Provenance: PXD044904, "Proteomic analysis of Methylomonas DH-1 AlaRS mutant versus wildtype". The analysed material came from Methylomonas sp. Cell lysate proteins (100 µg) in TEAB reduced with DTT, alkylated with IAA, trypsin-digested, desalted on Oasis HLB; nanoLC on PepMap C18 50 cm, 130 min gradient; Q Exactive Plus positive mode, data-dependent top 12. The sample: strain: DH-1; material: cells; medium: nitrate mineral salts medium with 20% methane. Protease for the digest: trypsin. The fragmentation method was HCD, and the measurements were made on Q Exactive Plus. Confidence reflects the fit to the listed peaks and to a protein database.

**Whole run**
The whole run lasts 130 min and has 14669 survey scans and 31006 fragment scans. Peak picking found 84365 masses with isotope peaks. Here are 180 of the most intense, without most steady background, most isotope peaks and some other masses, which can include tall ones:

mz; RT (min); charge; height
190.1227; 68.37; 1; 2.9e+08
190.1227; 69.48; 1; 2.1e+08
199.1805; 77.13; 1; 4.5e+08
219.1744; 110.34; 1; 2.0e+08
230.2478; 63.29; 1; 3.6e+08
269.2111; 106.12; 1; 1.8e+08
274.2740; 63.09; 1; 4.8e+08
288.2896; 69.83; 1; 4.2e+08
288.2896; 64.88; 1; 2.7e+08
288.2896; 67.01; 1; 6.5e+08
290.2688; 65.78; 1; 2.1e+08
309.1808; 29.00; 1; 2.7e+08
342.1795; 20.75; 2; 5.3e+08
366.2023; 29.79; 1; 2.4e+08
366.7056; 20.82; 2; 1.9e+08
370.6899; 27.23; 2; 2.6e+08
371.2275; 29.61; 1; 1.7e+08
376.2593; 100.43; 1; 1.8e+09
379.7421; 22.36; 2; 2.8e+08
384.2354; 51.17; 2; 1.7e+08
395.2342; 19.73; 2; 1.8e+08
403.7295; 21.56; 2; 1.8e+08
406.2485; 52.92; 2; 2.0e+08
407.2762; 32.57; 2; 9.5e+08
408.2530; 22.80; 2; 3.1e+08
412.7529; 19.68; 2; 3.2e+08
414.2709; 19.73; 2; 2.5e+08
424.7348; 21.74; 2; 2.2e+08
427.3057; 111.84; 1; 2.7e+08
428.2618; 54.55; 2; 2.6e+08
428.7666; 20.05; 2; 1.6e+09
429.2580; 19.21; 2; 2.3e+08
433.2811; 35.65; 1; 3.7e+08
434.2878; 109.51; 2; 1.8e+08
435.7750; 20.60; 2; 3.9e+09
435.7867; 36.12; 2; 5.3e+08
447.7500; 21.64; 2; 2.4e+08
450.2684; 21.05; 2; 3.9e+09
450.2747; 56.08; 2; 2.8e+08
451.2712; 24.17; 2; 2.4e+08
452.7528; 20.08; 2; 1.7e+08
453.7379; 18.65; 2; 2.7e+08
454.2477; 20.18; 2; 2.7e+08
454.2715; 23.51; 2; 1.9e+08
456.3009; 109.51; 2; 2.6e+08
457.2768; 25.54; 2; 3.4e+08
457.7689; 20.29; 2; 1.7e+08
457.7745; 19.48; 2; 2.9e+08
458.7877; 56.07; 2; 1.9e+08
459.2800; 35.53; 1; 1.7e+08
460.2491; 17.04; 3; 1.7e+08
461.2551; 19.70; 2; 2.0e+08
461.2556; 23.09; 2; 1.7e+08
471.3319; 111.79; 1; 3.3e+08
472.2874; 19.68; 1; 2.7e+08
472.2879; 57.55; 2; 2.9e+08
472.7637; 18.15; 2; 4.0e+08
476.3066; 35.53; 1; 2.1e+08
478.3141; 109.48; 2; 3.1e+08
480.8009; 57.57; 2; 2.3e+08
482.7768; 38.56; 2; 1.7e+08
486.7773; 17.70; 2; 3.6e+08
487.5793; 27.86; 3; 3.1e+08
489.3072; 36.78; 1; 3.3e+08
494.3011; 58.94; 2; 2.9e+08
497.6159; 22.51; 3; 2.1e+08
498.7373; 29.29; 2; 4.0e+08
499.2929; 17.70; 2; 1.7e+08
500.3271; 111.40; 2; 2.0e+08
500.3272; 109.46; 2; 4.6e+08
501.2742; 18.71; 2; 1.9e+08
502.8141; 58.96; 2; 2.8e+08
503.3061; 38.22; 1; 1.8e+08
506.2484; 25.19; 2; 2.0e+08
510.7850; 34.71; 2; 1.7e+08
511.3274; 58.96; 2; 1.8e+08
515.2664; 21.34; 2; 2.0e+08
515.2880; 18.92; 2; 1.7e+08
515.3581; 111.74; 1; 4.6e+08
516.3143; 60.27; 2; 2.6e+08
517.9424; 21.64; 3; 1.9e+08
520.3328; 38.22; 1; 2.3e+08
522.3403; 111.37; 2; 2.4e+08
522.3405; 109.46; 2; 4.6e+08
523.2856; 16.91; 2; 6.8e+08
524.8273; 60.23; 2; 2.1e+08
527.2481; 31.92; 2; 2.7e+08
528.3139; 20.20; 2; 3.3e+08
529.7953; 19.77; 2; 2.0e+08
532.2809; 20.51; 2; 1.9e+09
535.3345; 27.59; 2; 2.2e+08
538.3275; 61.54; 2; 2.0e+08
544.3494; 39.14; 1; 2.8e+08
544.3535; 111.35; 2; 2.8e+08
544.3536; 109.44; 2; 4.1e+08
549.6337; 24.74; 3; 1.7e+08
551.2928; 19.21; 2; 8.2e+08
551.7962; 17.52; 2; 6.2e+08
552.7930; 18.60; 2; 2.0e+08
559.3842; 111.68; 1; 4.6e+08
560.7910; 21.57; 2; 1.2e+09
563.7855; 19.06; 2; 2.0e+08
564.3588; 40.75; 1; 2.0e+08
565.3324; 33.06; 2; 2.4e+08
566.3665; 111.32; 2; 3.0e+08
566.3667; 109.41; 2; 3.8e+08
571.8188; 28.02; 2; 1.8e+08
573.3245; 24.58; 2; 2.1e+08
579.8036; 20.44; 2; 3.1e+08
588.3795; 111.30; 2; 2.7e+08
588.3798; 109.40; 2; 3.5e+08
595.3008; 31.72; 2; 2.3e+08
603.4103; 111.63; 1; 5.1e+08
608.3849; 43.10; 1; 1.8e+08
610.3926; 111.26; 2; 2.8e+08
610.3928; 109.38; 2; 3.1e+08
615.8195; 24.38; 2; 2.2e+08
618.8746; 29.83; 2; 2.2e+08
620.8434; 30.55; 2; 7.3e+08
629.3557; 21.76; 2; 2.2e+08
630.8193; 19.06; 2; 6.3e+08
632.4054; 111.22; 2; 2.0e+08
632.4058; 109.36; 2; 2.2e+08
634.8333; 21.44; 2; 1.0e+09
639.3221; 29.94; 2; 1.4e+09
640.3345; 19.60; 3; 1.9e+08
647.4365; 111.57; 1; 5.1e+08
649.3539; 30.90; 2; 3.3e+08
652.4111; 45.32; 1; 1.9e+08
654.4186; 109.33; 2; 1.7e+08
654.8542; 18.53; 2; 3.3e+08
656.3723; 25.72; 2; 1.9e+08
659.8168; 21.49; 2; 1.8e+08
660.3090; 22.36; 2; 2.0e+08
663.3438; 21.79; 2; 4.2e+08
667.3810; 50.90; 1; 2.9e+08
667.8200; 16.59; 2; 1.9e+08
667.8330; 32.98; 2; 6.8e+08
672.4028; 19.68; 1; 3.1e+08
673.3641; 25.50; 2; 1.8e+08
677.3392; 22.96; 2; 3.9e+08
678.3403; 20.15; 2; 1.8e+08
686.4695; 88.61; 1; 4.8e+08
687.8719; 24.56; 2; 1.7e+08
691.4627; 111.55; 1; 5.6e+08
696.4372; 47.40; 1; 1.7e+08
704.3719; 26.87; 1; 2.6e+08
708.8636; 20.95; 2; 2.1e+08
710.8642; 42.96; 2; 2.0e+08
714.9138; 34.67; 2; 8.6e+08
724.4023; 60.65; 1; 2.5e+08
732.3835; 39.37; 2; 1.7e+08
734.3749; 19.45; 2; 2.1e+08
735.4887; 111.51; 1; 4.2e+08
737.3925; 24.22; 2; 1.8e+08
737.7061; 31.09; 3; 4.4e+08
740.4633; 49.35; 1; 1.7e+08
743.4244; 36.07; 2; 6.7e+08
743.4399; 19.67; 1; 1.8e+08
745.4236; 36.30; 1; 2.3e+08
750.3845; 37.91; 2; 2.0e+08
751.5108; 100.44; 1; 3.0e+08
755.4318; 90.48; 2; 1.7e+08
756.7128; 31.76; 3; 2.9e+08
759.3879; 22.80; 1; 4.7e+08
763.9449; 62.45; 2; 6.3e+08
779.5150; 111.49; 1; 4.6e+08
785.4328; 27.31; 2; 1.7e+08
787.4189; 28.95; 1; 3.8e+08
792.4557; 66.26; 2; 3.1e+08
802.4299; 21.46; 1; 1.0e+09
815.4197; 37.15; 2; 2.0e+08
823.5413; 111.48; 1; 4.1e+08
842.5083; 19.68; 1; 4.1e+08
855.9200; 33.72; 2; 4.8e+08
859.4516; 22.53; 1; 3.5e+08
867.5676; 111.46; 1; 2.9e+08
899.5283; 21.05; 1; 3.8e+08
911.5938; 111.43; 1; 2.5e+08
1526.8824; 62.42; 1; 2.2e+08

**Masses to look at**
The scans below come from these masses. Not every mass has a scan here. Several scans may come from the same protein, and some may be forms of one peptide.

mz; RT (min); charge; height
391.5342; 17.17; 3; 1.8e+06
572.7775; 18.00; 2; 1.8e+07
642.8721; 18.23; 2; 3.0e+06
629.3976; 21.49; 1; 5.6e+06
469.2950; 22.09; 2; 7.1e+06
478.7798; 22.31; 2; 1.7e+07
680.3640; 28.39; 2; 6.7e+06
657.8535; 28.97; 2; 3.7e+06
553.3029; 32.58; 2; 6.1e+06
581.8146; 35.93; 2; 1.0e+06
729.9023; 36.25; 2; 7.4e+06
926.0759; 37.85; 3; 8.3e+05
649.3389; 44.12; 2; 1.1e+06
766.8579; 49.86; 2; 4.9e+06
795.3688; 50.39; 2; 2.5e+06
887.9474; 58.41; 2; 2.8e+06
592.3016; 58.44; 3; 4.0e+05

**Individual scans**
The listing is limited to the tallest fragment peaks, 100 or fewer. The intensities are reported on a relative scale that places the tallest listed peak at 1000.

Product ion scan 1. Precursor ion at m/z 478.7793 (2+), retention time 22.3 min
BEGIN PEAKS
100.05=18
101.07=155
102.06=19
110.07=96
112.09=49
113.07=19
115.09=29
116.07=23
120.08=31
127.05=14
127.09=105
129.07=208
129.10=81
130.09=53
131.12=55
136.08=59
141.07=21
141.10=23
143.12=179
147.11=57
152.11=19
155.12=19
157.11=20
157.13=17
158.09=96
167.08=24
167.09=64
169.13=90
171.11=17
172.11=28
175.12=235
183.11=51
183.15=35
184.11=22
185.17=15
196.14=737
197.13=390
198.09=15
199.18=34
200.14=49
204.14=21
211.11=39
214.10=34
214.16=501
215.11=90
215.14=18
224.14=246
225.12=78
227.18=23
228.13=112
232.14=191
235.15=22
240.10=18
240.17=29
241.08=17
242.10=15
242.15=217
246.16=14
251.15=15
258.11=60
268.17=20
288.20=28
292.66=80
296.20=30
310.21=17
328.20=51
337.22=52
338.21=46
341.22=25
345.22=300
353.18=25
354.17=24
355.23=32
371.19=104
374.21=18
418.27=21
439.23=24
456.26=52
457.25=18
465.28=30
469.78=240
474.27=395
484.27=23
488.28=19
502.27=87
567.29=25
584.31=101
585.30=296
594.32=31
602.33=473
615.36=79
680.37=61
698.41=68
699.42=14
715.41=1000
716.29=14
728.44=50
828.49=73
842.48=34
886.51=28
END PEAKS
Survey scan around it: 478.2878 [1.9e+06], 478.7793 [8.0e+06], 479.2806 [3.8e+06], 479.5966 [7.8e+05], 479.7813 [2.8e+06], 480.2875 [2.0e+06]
Peptide matches:
  QILQELGR, 99%
Ion assignments:
mz,ion
175.12,y1 +R
232.14,y2 +G
345.22,y3 +L
474.27,y4 +E
602.33,y5 +Q
715.41,y6 +L
828.49,y7 +I
242.15,b2 +QI
355.23,b3 +L
157.11,y1-H2O
158.09,y1-NH3
215.11,y2-NH3
328.20,y3-NH3
456.26,y4-H2O
457.25,y4-NH3
584.31,y5-H2O
585.30,y5-NH3
292.66,y5-H2O^2
224.14,b2-H2O
225.12,b2-NH3
337.22,b3-H2O
338.21,b3-NH3
465.28,b4-H2O
594.32,b5-H2O
101.07,a1
214.16,a2
469.78,p-H2O^2
143.12,int LG-CO
171.11,int LG
199.18,int IL-CO
227.18,int IL
240.10,int QE-H2O
258.11,int QE
353.18,int LQE-H2O
371.19,int LQE
102.06,imm E
112.09,imm R-NH3

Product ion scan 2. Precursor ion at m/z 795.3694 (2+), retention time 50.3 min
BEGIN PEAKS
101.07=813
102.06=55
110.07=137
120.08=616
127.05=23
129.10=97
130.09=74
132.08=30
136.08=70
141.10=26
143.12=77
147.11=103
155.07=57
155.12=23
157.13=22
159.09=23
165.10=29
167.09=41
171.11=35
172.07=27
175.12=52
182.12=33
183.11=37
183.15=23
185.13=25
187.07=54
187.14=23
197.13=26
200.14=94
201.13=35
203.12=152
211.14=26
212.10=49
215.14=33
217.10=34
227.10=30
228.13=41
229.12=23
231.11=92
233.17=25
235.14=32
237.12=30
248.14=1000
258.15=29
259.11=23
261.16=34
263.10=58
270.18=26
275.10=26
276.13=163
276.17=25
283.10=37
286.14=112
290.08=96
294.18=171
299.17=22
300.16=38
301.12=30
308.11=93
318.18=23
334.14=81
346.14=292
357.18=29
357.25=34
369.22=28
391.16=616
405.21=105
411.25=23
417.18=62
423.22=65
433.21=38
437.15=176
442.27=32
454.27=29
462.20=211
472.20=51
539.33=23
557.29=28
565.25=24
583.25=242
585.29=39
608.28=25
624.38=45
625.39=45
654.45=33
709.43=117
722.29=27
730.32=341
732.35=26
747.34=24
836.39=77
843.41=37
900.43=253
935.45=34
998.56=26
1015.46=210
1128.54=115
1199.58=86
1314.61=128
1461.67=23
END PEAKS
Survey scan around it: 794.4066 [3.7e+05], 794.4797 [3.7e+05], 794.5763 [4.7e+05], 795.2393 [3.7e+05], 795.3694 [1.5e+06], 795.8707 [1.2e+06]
Peptide matches:
  [+57.0215]-AFDALDGIFC[+57.0215]EFK, 90%
Ion assignments:
mz,ion
147.11,y1 +K
294.18,y2 +F
423.22,y3 +E
583.25,y4 +C[+57.0215]
730.32,y5 +F
843.41,y6 +I
900.43,y7 +G
1015.46,y8 +D
1128.54,y9 +L
1199.58,y10 +A
1314.61,y11 +D
1461.67,y12 +F
276.13,b2 +[+57.0215]-AF
391.16,b3 +D
462.20,b4 +A
129.10,y1-H2O
130.09,y1-NH3
276.17,y2-H2O
405.21,y3-H2O
565.25,y4-H2O
101.07,a1
248.14,a2
143.12,int GI-CO
157.13,int AL-CO
171.11,int GI
185.13,int AL
187.07,int DA
201.13,int LD-CO
229.12,int LD
233.17,int IF-CO
261.16,int IF
263.10,int FD
286.14,int LDG
290.08,int C[+57.0215]E
300.16,int DAL
308.11,int FC[+57.0215]
318.18,int GIF
334.14,int FDA
357.18,int ALDG
433.21,int DGIF
437.15,int FC[+57.0215]E
102.06,imm E
120.08,imm F

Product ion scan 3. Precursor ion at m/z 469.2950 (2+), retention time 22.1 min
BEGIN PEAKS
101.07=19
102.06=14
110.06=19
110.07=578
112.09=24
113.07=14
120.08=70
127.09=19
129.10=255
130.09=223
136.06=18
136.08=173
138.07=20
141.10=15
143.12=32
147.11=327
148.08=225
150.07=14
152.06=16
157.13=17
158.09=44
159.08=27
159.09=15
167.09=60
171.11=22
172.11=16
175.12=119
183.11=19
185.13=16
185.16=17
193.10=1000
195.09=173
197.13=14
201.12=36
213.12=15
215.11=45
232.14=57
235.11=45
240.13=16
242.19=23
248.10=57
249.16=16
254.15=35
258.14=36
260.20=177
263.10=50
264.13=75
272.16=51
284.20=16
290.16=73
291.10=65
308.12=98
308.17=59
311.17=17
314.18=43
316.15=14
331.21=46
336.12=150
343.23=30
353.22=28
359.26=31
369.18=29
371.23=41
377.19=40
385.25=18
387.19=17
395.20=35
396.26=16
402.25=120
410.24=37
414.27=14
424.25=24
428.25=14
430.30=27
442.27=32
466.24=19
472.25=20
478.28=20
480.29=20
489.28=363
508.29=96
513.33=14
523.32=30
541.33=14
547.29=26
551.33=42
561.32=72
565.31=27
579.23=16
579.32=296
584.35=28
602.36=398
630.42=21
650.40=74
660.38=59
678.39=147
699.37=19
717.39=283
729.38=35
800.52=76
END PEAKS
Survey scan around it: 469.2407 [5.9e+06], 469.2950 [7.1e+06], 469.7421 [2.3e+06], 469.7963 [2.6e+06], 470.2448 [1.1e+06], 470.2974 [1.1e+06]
Peptide matches:
  HGLSIAVLK, 99%
Ion assignments:
mz,ion
147.11,y1 +K
260.20,y2 +L
359.26,y3 +V
430.30,y4 +A
630.42,y6 +SI
800.52,y8 +GL
195.09,b2 +HG
308.17,b3 +L
395.20,b4 +S
508.29,b5 +I
579.32,b6 +A
290.16,b6^2
678.39,b7 +V
129.10,y1-H2O
130.09,y1-NH3
242.19,y2-H2O
377.19,b4-H2O
561.32,b6-H2O
660.38,b7-H2O
167.09,a2
480.29,a5
551.33,a6
650.40,a7
240.13,int GLS-H2O
254.15,int SIA-H2O
258.14,int GLS
272.16,int SIA
284.20,int IAV
371.23,int GLSI
385.25,int LSIA
110.07,imm H

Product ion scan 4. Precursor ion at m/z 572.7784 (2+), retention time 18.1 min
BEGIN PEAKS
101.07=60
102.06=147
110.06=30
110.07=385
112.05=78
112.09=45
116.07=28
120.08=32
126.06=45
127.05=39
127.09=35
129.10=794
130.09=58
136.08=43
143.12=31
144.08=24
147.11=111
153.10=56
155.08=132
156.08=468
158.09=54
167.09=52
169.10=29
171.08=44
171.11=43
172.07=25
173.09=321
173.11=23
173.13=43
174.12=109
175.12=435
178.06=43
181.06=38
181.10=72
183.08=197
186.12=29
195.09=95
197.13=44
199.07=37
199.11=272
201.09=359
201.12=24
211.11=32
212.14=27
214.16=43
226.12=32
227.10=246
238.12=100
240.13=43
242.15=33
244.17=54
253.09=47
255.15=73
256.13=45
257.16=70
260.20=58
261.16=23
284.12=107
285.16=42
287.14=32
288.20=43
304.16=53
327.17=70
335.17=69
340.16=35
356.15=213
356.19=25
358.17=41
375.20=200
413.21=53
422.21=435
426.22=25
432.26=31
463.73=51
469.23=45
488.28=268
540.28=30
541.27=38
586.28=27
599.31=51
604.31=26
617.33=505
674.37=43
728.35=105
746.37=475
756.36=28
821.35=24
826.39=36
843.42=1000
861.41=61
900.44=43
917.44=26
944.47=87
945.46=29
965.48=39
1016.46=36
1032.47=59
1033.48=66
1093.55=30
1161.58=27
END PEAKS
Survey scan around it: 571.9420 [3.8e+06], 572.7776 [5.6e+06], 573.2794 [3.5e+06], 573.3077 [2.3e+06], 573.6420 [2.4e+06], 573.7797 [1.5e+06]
Peptide matches:
  EATPEELAER, 99%
Ion assignments:
mz,ion
175.12,y1 +R
304.16,y2 +E
375.20,y3 +A
488.28,y4 +L
617.33,y5 +E
746.37,y6 +E
843.42,y7 +P
422.21,y7^2
944.47,y8 +T
201.09,b2 +EA
158.09,y1-NH3
287.14,y2-NH3
358.17,y3-NH3
599.31,y5-H2O
728.35,y6-H2O
826.39,y7-NH3
413.21,y7-H2O^2
463.73,y8-H2O^2
183.08,b2-H2O
284.12,b3-H2O
102.06,a1
173.09,a2
171.11,int TP-CO
181.10,int TP-H2O
199.11,int TP
227.10,int PE
356.15,int PEE
469.23,int PEEL
112.09,imm R-NH3

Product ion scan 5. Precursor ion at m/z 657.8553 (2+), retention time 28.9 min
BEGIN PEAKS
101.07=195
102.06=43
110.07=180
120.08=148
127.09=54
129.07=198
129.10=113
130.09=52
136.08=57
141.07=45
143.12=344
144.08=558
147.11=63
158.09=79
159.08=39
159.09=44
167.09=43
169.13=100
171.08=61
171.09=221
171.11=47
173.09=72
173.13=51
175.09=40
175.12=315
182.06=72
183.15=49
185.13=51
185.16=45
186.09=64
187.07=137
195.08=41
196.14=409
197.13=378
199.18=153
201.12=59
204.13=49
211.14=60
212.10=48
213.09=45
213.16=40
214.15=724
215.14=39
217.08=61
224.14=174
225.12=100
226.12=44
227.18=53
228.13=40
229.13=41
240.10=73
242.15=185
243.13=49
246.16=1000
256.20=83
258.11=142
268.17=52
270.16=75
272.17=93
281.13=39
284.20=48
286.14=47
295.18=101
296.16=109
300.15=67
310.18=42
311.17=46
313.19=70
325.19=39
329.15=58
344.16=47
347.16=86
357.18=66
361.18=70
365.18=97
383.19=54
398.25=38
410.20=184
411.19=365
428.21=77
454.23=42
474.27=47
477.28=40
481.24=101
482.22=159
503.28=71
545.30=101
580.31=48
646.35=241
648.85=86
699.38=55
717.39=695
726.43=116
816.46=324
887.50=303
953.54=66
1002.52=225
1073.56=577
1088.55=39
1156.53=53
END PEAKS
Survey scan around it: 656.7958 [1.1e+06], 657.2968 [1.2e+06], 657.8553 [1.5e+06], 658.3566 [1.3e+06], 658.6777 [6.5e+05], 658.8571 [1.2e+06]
Peptide matches:
  QIADAVATAIDAR, 99%
Ion assignments:
mz,ion
175.12,y1 +R
246.16,y2 +A
361.18,y3 +D
474.27,y4 +I
545.30,y5 +A
646.35,y6 +T
717.39,y7 +A
816.46,y8 +V
887.50,y9 +A
1002.52,y10 +D
1073.56,y11 +A
242.15,b2 +QI
313.19,b3 +A
428.21,b4 +D
158.09,y1-NH3
344.16,y3-NH3
699.38,y7-H2O
224.14,b2-H2O
225.12,b2-NH3
295.18,b3-H2O
296.16,b3-NH3
410.20,b4-H2O
411.19,b4-NH3
481.24,b5-H2O
482.22,b5-NH3
580.31,b6-H2O
101.07,a1
214.15,a2
648.85,p-H2O^2
143.12,int AV-CO
159.08,int AD-CO
171.11,int AV
173.09,int AT
185.13,int IA
187.07,int AD
258.11,int ADA
286.14,int DAV
300.15,int IAD
357.18,int ADAV

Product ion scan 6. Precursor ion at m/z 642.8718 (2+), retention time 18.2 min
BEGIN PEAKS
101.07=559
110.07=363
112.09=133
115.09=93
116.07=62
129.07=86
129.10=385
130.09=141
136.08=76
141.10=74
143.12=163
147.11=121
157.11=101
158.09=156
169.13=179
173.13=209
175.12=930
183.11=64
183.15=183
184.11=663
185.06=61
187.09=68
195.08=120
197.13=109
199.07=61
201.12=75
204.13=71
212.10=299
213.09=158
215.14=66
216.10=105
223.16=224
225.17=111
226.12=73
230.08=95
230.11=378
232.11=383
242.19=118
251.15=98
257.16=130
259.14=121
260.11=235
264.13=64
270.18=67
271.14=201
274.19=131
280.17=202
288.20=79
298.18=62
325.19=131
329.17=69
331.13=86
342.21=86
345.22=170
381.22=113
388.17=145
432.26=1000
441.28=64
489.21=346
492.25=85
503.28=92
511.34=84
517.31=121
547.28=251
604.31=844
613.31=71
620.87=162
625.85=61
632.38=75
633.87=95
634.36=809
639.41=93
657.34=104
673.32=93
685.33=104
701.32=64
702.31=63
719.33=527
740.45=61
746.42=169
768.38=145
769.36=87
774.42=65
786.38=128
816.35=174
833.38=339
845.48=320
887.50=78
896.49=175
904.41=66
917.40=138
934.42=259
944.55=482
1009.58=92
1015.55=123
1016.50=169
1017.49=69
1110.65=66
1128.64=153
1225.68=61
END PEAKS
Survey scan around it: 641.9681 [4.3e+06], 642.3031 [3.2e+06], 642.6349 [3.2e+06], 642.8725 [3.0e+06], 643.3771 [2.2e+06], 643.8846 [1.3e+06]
Peptide matches:
  RLQIQEQLTR, 99%
Ion assignments:
mz,ion
175.12,y1 +R
517.31,y4 +QLT
774.42,y6 +QE
887.50,y7 +I
1015.55,y8 +Q
1128.64,y9 +L
511.34,b4
896.49,b7 +QEQ
1009.58,b8 +L
1110.65,b9 +T
157.11,y1-H2O
158.09,y1-NH3
259.14,y2-NH3
633.87,p-H2O^2
634.36,p-NH3^2
101.07,imm Q
112.09,imm R-NH3

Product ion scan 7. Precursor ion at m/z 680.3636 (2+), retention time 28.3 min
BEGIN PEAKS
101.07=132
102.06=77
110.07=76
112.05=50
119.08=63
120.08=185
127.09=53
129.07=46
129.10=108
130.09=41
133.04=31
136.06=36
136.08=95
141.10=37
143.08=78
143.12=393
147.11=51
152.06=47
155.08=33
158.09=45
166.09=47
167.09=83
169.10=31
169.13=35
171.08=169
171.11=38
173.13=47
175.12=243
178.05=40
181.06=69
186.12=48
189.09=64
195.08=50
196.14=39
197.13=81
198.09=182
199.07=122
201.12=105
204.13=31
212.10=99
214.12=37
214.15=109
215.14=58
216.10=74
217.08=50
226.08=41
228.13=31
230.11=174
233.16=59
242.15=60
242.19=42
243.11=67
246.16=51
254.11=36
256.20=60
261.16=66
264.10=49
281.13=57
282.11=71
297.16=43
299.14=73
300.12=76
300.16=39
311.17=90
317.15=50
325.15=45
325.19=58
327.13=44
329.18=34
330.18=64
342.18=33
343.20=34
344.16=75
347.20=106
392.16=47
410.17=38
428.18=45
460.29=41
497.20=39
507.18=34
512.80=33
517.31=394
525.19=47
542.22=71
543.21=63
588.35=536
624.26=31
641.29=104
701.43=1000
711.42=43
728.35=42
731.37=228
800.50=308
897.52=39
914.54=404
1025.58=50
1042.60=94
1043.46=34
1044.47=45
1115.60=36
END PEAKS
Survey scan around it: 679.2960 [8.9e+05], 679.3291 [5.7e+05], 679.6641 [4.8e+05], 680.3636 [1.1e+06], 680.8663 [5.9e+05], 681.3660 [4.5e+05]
Peptide matches:
  ESTQNVLAGLTAR, 99%
Ion assignments:
mz,ion
175.12,y1 +R
246.16,y2 +A
347.20,y3 +T
460.29,y4 +L
517.31,y5 +G
588.35,y6 +A
701.43,y7 +L
800.50,y8 +V
914.54,y9 +N
1042.60,y10 +Q
217.08,b2 +ES
158.09,y1-NH3
330.18,y3-NH3
897.52,y9-NH3
1025.58,y10-NH3
512.80,y10-H2O^2
199.07,b2-H2O
300.12,b3-H2O
428.18,b4-H2O
542.22,b5-H2O
543.21,b5-NH3
641.29,b6-H2O
102.06,a1
189.09,a2
129.07,int AG
143.12,int GL-CO
171.11,int GL
186.12,int NV-CO
197.13,int LT-H2O
212.10,int TQ-H2O
214.12,int NV
215.14,int LT
230.11,int TQ
242.15,int LAG
243.11,int QN
299.14,int STQ-H2O
317.15,int STQ
342.18,int QNV
343.20,int AGLT
344.16,int TQN
101.07,imm Q

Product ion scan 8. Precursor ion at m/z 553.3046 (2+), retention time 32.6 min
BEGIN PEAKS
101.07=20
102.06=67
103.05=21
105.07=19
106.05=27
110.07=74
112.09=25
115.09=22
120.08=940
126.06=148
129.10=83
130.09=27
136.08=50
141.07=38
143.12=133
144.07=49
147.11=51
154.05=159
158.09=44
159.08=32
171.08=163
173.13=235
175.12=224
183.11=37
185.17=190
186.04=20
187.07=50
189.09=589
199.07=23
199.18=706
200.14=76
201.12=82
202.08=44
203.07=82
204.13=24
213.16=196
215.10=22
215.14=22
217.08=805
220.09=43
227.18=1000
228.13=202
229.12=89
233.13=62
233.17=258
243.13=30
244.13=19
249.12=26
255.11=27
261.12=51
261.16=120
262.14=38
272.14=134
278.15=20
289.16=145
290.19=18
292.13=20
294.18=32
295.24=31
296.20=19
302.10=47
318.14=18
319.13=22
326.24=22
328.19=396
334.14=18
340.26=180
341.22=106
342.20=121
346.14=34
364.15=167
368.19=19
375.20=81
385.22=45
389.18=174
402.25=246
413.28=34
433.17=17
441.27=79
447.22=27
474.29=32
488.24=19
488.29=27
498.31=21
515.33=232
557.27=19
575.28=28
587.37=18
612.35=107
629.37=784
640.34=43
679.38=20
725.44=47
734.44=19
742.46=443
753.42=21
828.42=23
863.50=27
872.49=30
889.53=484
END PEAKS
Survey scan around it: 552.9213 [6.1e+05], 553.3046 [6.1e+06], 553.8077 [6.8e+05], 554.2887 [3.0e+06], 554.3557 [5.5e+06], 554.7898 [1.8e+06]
Peptide matches:
  SEFLNLINR, 99%
Ion assignments:
mz,ion
175.12,y1 +R
289.16,y2 +N
402.25,y3 +I
515.33,y4 +L
629.37,y5 +N
742.46,y6 +L
889.53,y7 +F
217.08,b2 +SE
364.15,b3 +F
158.09,y1-NH3
272.14,y2-NH3
385.22,y3-NH3
498.31,y4-NH3
612.35,y5-NH3
725.44,y6-NH3
872.49,y7-NH3
199.07,b2-H2O
346.14,b3-H2O
189.09,a2
199.18,int LI-CO
200.14,int LN-CO
227.18,int LI
228.13,int LN
233.17,int FL-CO
261.16,int FL
341.22,int LNL
488.29,int FLNL
102.06,imm E
112.09,imm R-NH3
120.08,imm F

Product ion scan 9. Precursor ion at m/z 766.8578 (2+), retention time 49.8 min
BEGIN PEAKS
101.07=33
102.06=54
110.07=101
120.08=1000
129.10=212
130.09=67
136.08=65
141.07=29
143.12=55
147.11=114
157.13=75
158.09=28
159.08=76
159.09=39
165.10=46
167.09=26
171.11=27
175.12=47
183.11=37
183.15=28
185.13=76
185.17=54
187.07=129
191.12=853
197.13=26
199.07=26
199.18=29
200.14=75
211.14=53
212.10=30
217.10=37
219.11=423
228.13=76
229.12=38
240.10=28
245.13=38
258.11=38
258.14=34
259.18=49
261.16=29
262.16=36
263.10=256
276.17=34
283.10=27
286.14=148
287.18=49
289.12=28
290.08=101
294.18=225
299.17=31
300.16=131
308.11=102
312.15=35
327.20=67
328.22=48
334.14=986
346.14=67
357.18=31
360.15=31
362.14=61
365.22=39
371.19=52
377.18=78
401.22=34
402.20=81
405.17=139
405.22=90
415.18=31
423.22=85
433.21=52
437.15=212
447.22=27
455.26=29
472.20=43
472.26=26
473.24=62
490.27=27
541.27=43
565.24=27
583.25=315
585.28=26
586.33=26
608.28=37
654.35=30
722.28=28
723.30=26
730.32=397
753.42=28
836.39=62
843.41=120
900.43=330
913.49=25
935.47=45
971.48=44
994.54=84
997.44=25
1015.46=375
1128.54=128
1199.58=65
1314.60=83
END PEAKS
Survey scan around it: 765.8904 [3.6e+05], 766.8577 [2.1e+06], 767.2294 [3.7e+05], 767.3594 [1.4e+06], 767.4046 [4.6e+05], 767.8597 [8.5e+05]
Relative to scan 2, this peptide measures about 57.02 Da lighter. Recurring here: scan 2's y4, y5, y6, y7, y8, y9, y10 and y11. Moved by the same mass: that scan's b2 to 219.11, b3 to 334.14.
Peptide matches:
  AFDALDGIFC[+57.0215]EFK, 99%
Ion assignments:
mz,ion
147.11,y1 +K
294.18,y2 +F
423.22,y3 +E
583.25,y4 +C[+57.0215]
730.32,y5 +F
843.41,y6 +I
900.43,y7 +G
1015.46,y8 +D
1128.54,y9 +L
1199.58,y10 +A
1314.60,y11 +D
219.11,b2 +AF
334.14,b3 +D
129.10,y1-H2O
130.09,y1-NH3
276.17,y2-H2O
405.22,y3-H2O
565.24,y4-H2O
997.44,y8-H2O
191.12,a2
143.12,int GI-CO
157.13,int AL-CO
159.08,int DA-CO
171.11,int GI
185.13,int AL
187.07,int DA
229.12,int LD
261.16,int IF
263.10,int FD
286.14,int LDG
290.08,int C[+57.0215]E
300.16,int DAL
308.11,int FC[+57.0215]
357.18,int ALDG
415.18,int DALD
433.21,int DGIF
437.15,int FC[+57.0215]E
447.22,int FDAL
102.06,imm E
120.08,imm F

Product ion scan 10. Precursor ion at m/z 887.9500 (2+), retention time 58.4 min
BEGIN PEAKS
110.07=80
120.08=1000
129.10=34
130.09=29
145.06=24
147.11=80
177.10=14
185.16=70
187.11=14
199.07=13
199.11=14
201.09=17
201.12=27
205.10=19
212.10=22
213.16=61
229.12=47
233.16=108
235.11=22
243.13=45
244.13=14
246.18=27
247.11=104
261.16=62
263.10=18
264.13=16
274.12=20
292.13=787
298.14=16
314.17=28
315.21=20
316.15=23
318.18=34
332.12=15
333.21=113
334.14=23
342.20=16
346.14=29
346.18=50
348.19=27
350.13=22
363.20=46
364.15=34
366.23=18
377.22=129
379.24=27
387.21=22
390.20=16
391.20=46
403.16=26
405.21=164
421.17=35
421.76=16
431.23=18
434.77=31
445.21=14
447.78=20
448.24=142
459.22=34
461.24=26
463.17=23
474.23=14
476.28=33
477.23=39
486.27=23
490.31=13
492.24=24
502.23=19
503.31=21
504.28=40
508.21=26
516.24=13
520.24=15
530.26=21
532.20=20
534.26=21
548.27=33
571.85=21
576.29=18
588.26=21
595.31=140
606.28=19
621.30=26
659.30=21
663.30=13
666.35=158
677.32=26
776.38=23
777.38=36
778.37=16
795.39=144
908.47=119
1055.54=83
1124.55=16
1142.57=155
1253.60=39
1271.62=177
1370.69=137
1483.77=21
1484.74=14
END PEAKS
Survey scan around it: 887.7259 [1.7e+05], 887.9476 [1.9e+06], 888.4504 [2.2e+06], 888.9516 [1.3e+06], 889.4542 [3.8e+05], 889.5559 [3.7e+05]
Peptide matches:
  SGFIVESFIEAFDSVK, 99%
Ion assignments:
mz,ion
147.11,y1 +K
246.18,y2 +V
333.21,y3 +S
448.24,y4 +D
595.31,y5 +F
666.35,y6 +A
795.39,y7 +E
908.47,y8 +I
1055.54,y9 +F
1142.57,y10 +S
1271.62,y11 +E
1370.69,y12 +V
1483.77,y13 +I
145.06,b2 +SG
292.13,b3 +F
405.21,b4 +I
504.28,b5 +V
129.10,y1-H2O
130.09,y1-NH3
315.21,y3-H2O
777.38,y7-H2O
778.37,y7-NH3
1253.60,y11-H2O
274.12,b3-H2O
387.21,b4-H2O
486.27,b5-H2O
264.13,a3
377.22,a4
476.28,a5
177.10,int GF-CO
185.16,int IV-CO
187.11,int SV
201.09,int EA
201.12,int VE-CO
205.10,int GF
213.16,int IV
229.12,int VE
233.16,int FI-CO
235.11,int SF
243.13,int IE
261.16,int FI
263.10,int FD
298.14,int VES-H2O
314.17,int IEA
316.15,int VES
318.18,int GFI
332.12,int FDS-H2O
334.14,int AFD
342.20,int IVE
346.14,int ESF-H2O
348.19,int SFI
350.13,int FDS
364.15,int ESF
390.20,int FIE
421.17,int AFDS
461.24,int FIEA
477.23,int ESFI
120.08,imm F

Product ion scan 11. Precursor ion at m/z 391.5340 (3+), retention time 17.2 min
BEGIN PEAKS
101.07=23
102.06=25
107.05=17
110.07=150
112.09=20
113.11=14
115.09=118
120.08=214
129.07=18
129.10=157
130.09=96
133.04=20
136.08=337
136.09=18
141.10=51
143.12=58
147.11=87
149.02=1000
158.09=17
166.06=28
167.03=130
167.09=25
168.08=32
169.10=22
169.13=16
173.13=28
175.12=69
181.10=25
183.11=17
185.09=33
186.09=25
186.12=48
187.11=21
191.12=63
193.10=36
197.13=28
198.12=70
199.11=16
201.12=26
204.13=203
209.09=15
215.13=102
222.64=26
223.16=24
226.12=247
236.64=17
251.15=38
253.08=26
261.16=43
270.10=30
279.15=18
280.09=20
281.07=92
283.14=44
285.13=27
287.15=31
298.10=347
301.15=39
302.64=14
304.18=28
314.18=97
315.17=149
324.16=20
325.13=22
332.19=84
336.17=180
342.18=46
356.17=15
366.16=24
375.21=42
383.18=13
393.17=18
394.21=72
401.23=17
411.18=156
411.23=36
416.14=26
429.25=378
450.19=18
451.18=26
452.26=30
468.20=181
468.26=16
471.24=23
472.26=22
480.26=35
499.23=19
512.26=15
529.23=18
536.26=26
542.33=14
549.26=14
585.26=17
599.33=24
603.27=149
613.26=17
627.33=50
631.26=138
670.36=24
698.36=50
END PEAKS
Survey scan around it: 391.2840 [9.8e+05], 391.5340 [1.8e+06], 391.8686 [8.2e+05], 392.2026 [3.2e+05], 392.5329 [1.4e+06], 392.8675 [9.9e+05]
Peptide matches:
  C[+57.0215]HIGYLPQGK, 99%
Ion assignments:
mz,ion
147.11,y1 +K
204.13,y2 +G
332.19,y3 +Q
429.25,y4 +P
215.13,y4^2
542.33,y5 +L
298.10,b2 +C[+57.0215]H
411.18,b3 +I
468.20,b4 +G
631.26,b5 +Y
129.10,y1-H2O
130.09,y1-NH3
186.12,y2-H2O
187.11,y2-NH3
314.18,y3-H2O
315.17,y3-NH3
411.23,y4-H2O
280.09,b2-H2O
393.17,b3-H2O
450.19,b4-H2O
133.04,a1
270.10,a2
383.18,a3
603.27,a5
283.14,int PQG
471.24,int HIGY
101.07,imm Q
110.07,imm H
136.08,imm Y

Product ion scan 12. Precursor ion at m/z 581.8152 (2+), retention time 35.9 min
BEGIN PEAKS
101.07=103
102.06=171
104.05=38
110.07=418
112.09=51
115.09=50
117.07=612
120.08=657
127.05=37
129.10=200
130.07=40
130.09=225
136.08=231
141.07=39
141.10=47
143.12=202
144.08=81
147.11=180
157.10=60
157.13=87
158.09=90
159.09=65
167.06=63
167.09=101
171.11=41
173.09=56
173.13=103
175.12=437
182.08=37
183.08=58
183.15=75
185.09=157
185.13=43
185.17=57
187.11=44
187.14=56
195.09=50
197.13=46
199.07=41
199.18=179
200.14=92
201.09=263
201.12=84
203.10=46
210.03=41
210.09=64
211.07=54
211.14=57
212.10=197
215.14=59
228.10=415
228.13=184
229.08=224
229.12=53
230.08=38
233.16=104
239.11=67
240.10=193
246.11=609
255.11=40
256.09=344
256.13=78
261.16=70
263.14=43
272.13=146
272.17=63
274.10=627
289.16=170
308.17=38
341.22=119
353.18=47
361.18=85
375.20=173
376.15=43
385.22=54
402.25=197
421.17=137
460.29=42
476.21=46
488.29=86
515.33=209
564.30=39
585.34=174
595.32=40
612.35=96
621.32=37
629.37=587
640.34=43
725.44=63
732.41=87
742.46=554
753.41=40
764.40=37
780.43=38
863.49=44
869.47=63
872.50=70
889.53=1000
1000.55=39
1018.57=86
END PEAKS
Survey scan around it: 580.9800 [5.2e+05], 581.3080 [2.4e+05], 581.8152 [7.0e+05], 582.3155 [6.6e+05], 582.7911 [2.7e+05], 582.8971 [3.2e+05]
Relative to scan 8, the neutral mass is about 57.02 Da heavier. Shared peaks include that scan's y1, y2, y3, y4, y5, y6 and y7. Moved by the same mass: that scan's b2 to 274.10, b3 to 421.17.
Peptide matches:
  [+57.0215]-SEFLNLINR, 85%
  something unlisted, 15%
Ion assignments:
mz,ion
175.12,y1 +R
289.16,y2 +N
402.25,y3 +I
515.33,y4 +L
629.37,y5 +N
742.46,y6 +L
889.53,y7 +F
1018.57,y8 +E
274.10,b2 +[+57.0215]-SE
421.17,b3 +F
158.09,y1-NH3
272.13,y2-NH3
385.22,y3-NH3
612.35,y5-NH3
725.44,y6-NH3
872.50,y7-NH3
256.09,b2-H2O
117.07,a1
246.11,a2
200.14,int LN-CO
228.13,int LN
233.16,int FL-CO
261.16,int FL
341.22,int LNL
375.20,int FLN
488.29,int FLNL
102.06,imm E
112.09,imm R-NH3
120.08,imm F

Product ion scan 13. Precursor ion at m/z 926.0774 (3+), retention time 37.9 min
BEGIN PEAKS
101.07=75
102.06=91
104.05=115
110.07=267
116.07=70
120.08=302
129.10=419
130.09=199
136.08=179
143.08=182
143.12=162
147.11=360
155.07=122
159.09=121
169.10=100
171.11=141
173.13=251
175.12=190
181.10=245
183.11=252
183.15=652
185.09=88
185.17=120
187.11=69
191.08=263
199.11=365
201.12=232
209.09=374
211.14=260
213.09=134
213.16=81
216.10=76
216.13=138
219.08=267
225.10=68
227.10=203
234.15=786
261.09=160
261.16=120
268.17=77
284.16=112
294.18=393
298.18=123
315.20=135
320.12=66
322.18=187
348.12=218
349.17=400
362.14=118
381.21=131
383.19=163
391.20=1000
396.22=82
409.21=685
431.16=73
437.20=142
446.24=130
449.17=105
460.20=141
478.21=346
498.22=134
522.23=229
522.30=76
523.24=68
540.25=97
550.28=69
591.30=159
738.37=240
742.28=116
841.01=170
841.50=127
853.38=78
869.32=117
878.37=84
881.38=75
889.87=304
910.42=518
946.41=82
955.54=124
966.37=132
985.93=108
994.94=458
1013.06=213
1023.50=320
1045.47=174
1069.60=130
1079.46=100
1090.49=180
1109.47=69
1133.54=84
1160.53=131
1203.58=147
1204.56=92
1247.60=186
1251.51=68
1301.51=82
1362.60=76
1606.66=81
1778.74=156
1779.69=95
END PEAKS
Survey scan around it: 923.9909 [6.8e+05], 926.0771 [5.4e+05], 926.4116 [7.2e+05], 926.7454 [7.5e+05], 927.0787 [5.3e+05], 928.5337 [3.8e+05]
Peptide matches:
  EPISMETPIGDDEDSHLGDFIEDSK, 99%
Ion assignments:
mz,ion
147.11,y1 +K
234.15,y2 +S
349.17,y3 +D
478.21,y4 +E
591.30,y5 +I
738.37,y6 +F
910.42,y8 +GD
1023.50,y9 +L
1247.60,y11 +SH
1778.74,y16
889.87,y16^2
946.41,y17^2 +I
994.94,y18^2 +P
1045.47,y19^2 +T
227.10,b2 +EP
129.10,y1-H2O
130.09,y1-NH3
216.13,y2-H2O
460.20,y4-H2O
985.93,y18-H2O^2
209.09,b2-H2O
322.18,b3-H2O
409.21,b4-H2O
540.25,b5-H2O
102.06,a1
199.11,a2
143.12,int IG-CO
171.11,int IG
173.13,int IS-CO
183.11,int IS-H2O
183.15,int PI-CO
191.08,int SM-CO
201.12,int IS
211.14,int PI
219.08,int SM
225.10,int SH
261.09,int ME
261.16,int FI
268.17,int PIG
298.18,int PIS
320.12,int GDF
348.12,int SME
362.14,int MET
383.19,int PIGD
449.17,int SMET
498.22,int PIGDD
104.05,imm M
110.07,imm H
120.08,imm F

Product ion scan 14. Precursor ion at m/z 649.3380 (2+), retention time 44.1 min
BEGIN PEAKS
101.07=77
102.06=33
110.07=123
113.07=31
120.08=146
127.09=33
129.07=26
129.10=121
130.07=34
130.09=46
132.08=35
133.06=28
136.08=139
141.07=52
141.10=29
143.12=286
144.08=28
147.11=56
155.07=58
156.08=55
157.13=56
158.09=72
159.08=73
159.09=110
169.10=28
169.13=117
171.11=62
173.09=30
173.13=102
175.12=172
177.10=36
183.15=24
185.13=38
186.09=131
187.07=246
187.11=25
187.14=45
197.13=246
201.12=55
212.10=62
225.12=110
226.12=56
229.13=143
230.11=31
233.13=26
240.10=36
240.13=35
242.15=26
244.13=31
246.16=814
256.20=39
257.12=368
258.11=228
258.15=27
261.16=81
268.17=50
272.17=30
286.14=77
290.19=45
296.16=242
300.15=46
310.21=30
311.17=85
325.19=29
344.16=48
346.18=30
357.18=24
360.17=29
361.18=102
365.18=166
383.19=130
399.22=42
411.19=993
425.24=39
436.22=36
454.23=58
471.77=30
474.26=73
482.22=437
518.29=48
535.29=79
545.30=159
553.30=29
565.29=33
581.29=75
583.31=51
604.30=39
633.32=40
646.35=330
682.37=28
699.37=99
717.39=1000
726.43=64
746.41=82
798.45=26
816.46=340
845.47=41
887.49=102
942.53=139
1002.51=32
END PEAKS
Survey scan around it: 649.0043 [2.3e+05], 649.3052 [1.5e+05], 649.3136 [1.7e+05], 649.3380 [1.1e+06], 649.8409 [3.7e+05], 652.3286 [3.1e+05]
Relative to scan 5, this peptide measures about 17.03 Da lighter. Recurring here: that scan's y3, y4, y5, y6, y7, y8, y9 and y10. Shifted by that mass: that scan's b3 to 296.16, b4 to 411.19.
Peptide matches:
  [-17.0265]-QIADAVATAIDAR, 99%
Ion assignments:
mz,ion
175.12,y1 +R
246.16,y2 +A
361.18,y3 +D
474.26,y4 +I
545.30,y5 +A
646.35,y6 +T
717.39,y7 +A
816.46,y8 +V
887.49,y9 +A
1002.51,y10 +D
225.12,b2 +[-17.0265]-QI
296.16,b3 +A
411.19,b4 +D
482.22,b5 +A
581.29,b6 +V
158.09,y1-NH3
229.13,y2-NH3
344.16,y3-NH3
699.37,y7-H2O
798.45,y8-H2O
197.13,a2
268.17,a3
383.19,a4
454.23,a5
553.30,a6
143.12,int AV-CO
157.13,int IA-CO
159.08,int AD-CO
171.11,int AV
173.09,int AT
185.13,int IA
187.07,int AD
226.12,int ATA-H2O
242.15,int AVA
244.13,int ATA
258.11,int ADA
286.14,int DAV
300.15,int IAD
357.18,int ADAV
101.07,imm Q

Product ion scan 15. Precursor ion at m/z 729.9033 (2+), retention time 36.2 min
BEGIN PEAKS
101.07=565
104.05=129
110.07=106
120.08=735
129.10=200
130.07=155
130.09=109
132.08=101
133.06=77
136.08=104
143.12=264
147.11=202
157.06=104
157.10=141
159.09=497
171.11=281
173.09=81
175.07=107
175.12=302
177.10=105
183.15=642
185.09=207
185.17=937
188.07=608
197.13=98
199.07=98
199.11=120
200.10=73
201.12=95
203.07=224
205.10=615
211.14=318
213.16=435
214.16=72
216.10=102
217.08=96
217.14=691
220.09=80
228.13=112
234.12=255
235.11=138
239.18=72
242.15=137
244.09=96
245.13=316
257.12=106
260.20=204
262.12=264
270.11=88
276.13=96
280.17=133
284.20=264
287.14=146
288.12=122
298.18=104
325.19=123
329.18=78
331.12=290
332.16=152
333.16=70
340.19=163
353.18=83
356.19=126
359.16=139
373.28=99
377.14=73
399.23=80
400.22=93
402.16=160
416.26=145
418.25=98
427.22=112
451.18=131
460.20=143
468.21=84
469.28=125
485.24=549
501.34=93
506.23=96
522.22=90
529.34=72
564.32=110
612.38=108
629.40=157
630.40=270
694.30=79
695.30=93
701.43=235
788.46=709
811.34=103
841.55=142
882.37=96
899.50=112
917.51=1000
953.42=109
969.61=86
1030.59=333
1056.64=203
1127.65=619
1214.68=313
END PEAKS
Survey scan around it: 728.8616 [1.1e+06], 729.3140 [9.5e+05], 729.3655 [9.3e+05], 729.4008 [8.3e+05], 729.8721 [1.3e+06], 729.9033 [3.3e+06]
Peptide matches:
  MLSPIESATIAGLR, 99%
Ion assignments:
mz,ion
175.12,y1 +R
416.26,y4 +AGL
529.34,y5 +I
630.40,y6 +T
701.43,y7 +A
788.46,y8 +S
917.51,y9 +E
1030.59,y10 +I
1127.65,y11 +P
564.32,y11^2
1214.68,y12 +S
245.13,b2 +ML
332.16,b3 +S
612.38,y6-H2O
899.50,y9-H2O
217.14,a2
242.15,int IAG
280.17,int LSP-H2O
298.18,int LSP
340.19,int PIE
427.22,int SPIE
104.05,imm M

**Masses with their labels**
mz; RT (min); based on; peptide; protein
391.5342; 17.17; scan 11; C[+57.0215]HIGYLPQGK; folE
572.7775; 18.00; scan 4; EATPEELAER; rpoD
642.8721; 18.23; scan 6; RLQIQEQLTR; folE
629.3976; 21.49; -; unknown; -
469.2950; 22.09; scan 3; HGLSIAVLK; rpoD
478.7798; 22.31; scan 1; QILQELGR; rpoD
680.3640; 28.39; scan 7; ESTQNVLAGLTAR; rpoD
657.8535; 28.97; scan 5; QIADAVATAIDAR; folE
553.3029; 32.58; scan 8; SEFLNLINR; folE
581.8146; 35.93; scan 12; [+57.0215]-SEFLNLINR; folE
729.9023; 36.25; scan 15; MLSPIESATIAGLR; rpoD
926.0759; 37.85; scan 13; EPISMETPIGDDEDSHLGDFIEDSK; rpoD
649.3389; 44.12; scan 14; [-17.0265]-QIADAVATAIDAR; folE
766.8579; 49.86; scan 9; AFDALDGIFC[+57.0215]EFK; rpoD
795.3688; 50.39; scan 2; [+57.0215]-AFDALDGIFC[+57.0215]EFK; rpoD
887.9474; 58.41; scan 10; SGFIVESFIEAFDSVK; rpoD
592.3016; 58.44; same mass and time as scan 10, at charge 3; SGFIVESFIEAFDSVK; rpoD

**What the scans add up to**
- Scans 1, 2, 3, 4, 7, 9, 10, 13 and 15: 8 peptides of RNA polymerase sigma factor RpoD (rpoD, A0A177NBD8, Methylomonas koyamae). These scans cover residues 141-156, 237-249, 340-348, 458-475 and 492-543 of its 603 residues.
- Scans 5, 6, 8, 11, 12 and 14: 4 peptides of GTP cyclohydrolase 1 (folE, A0A177P1Y2, Methylomonas koyamae). These scans cover residues 82-91, 108-130 and 172-180 of its 181 residues.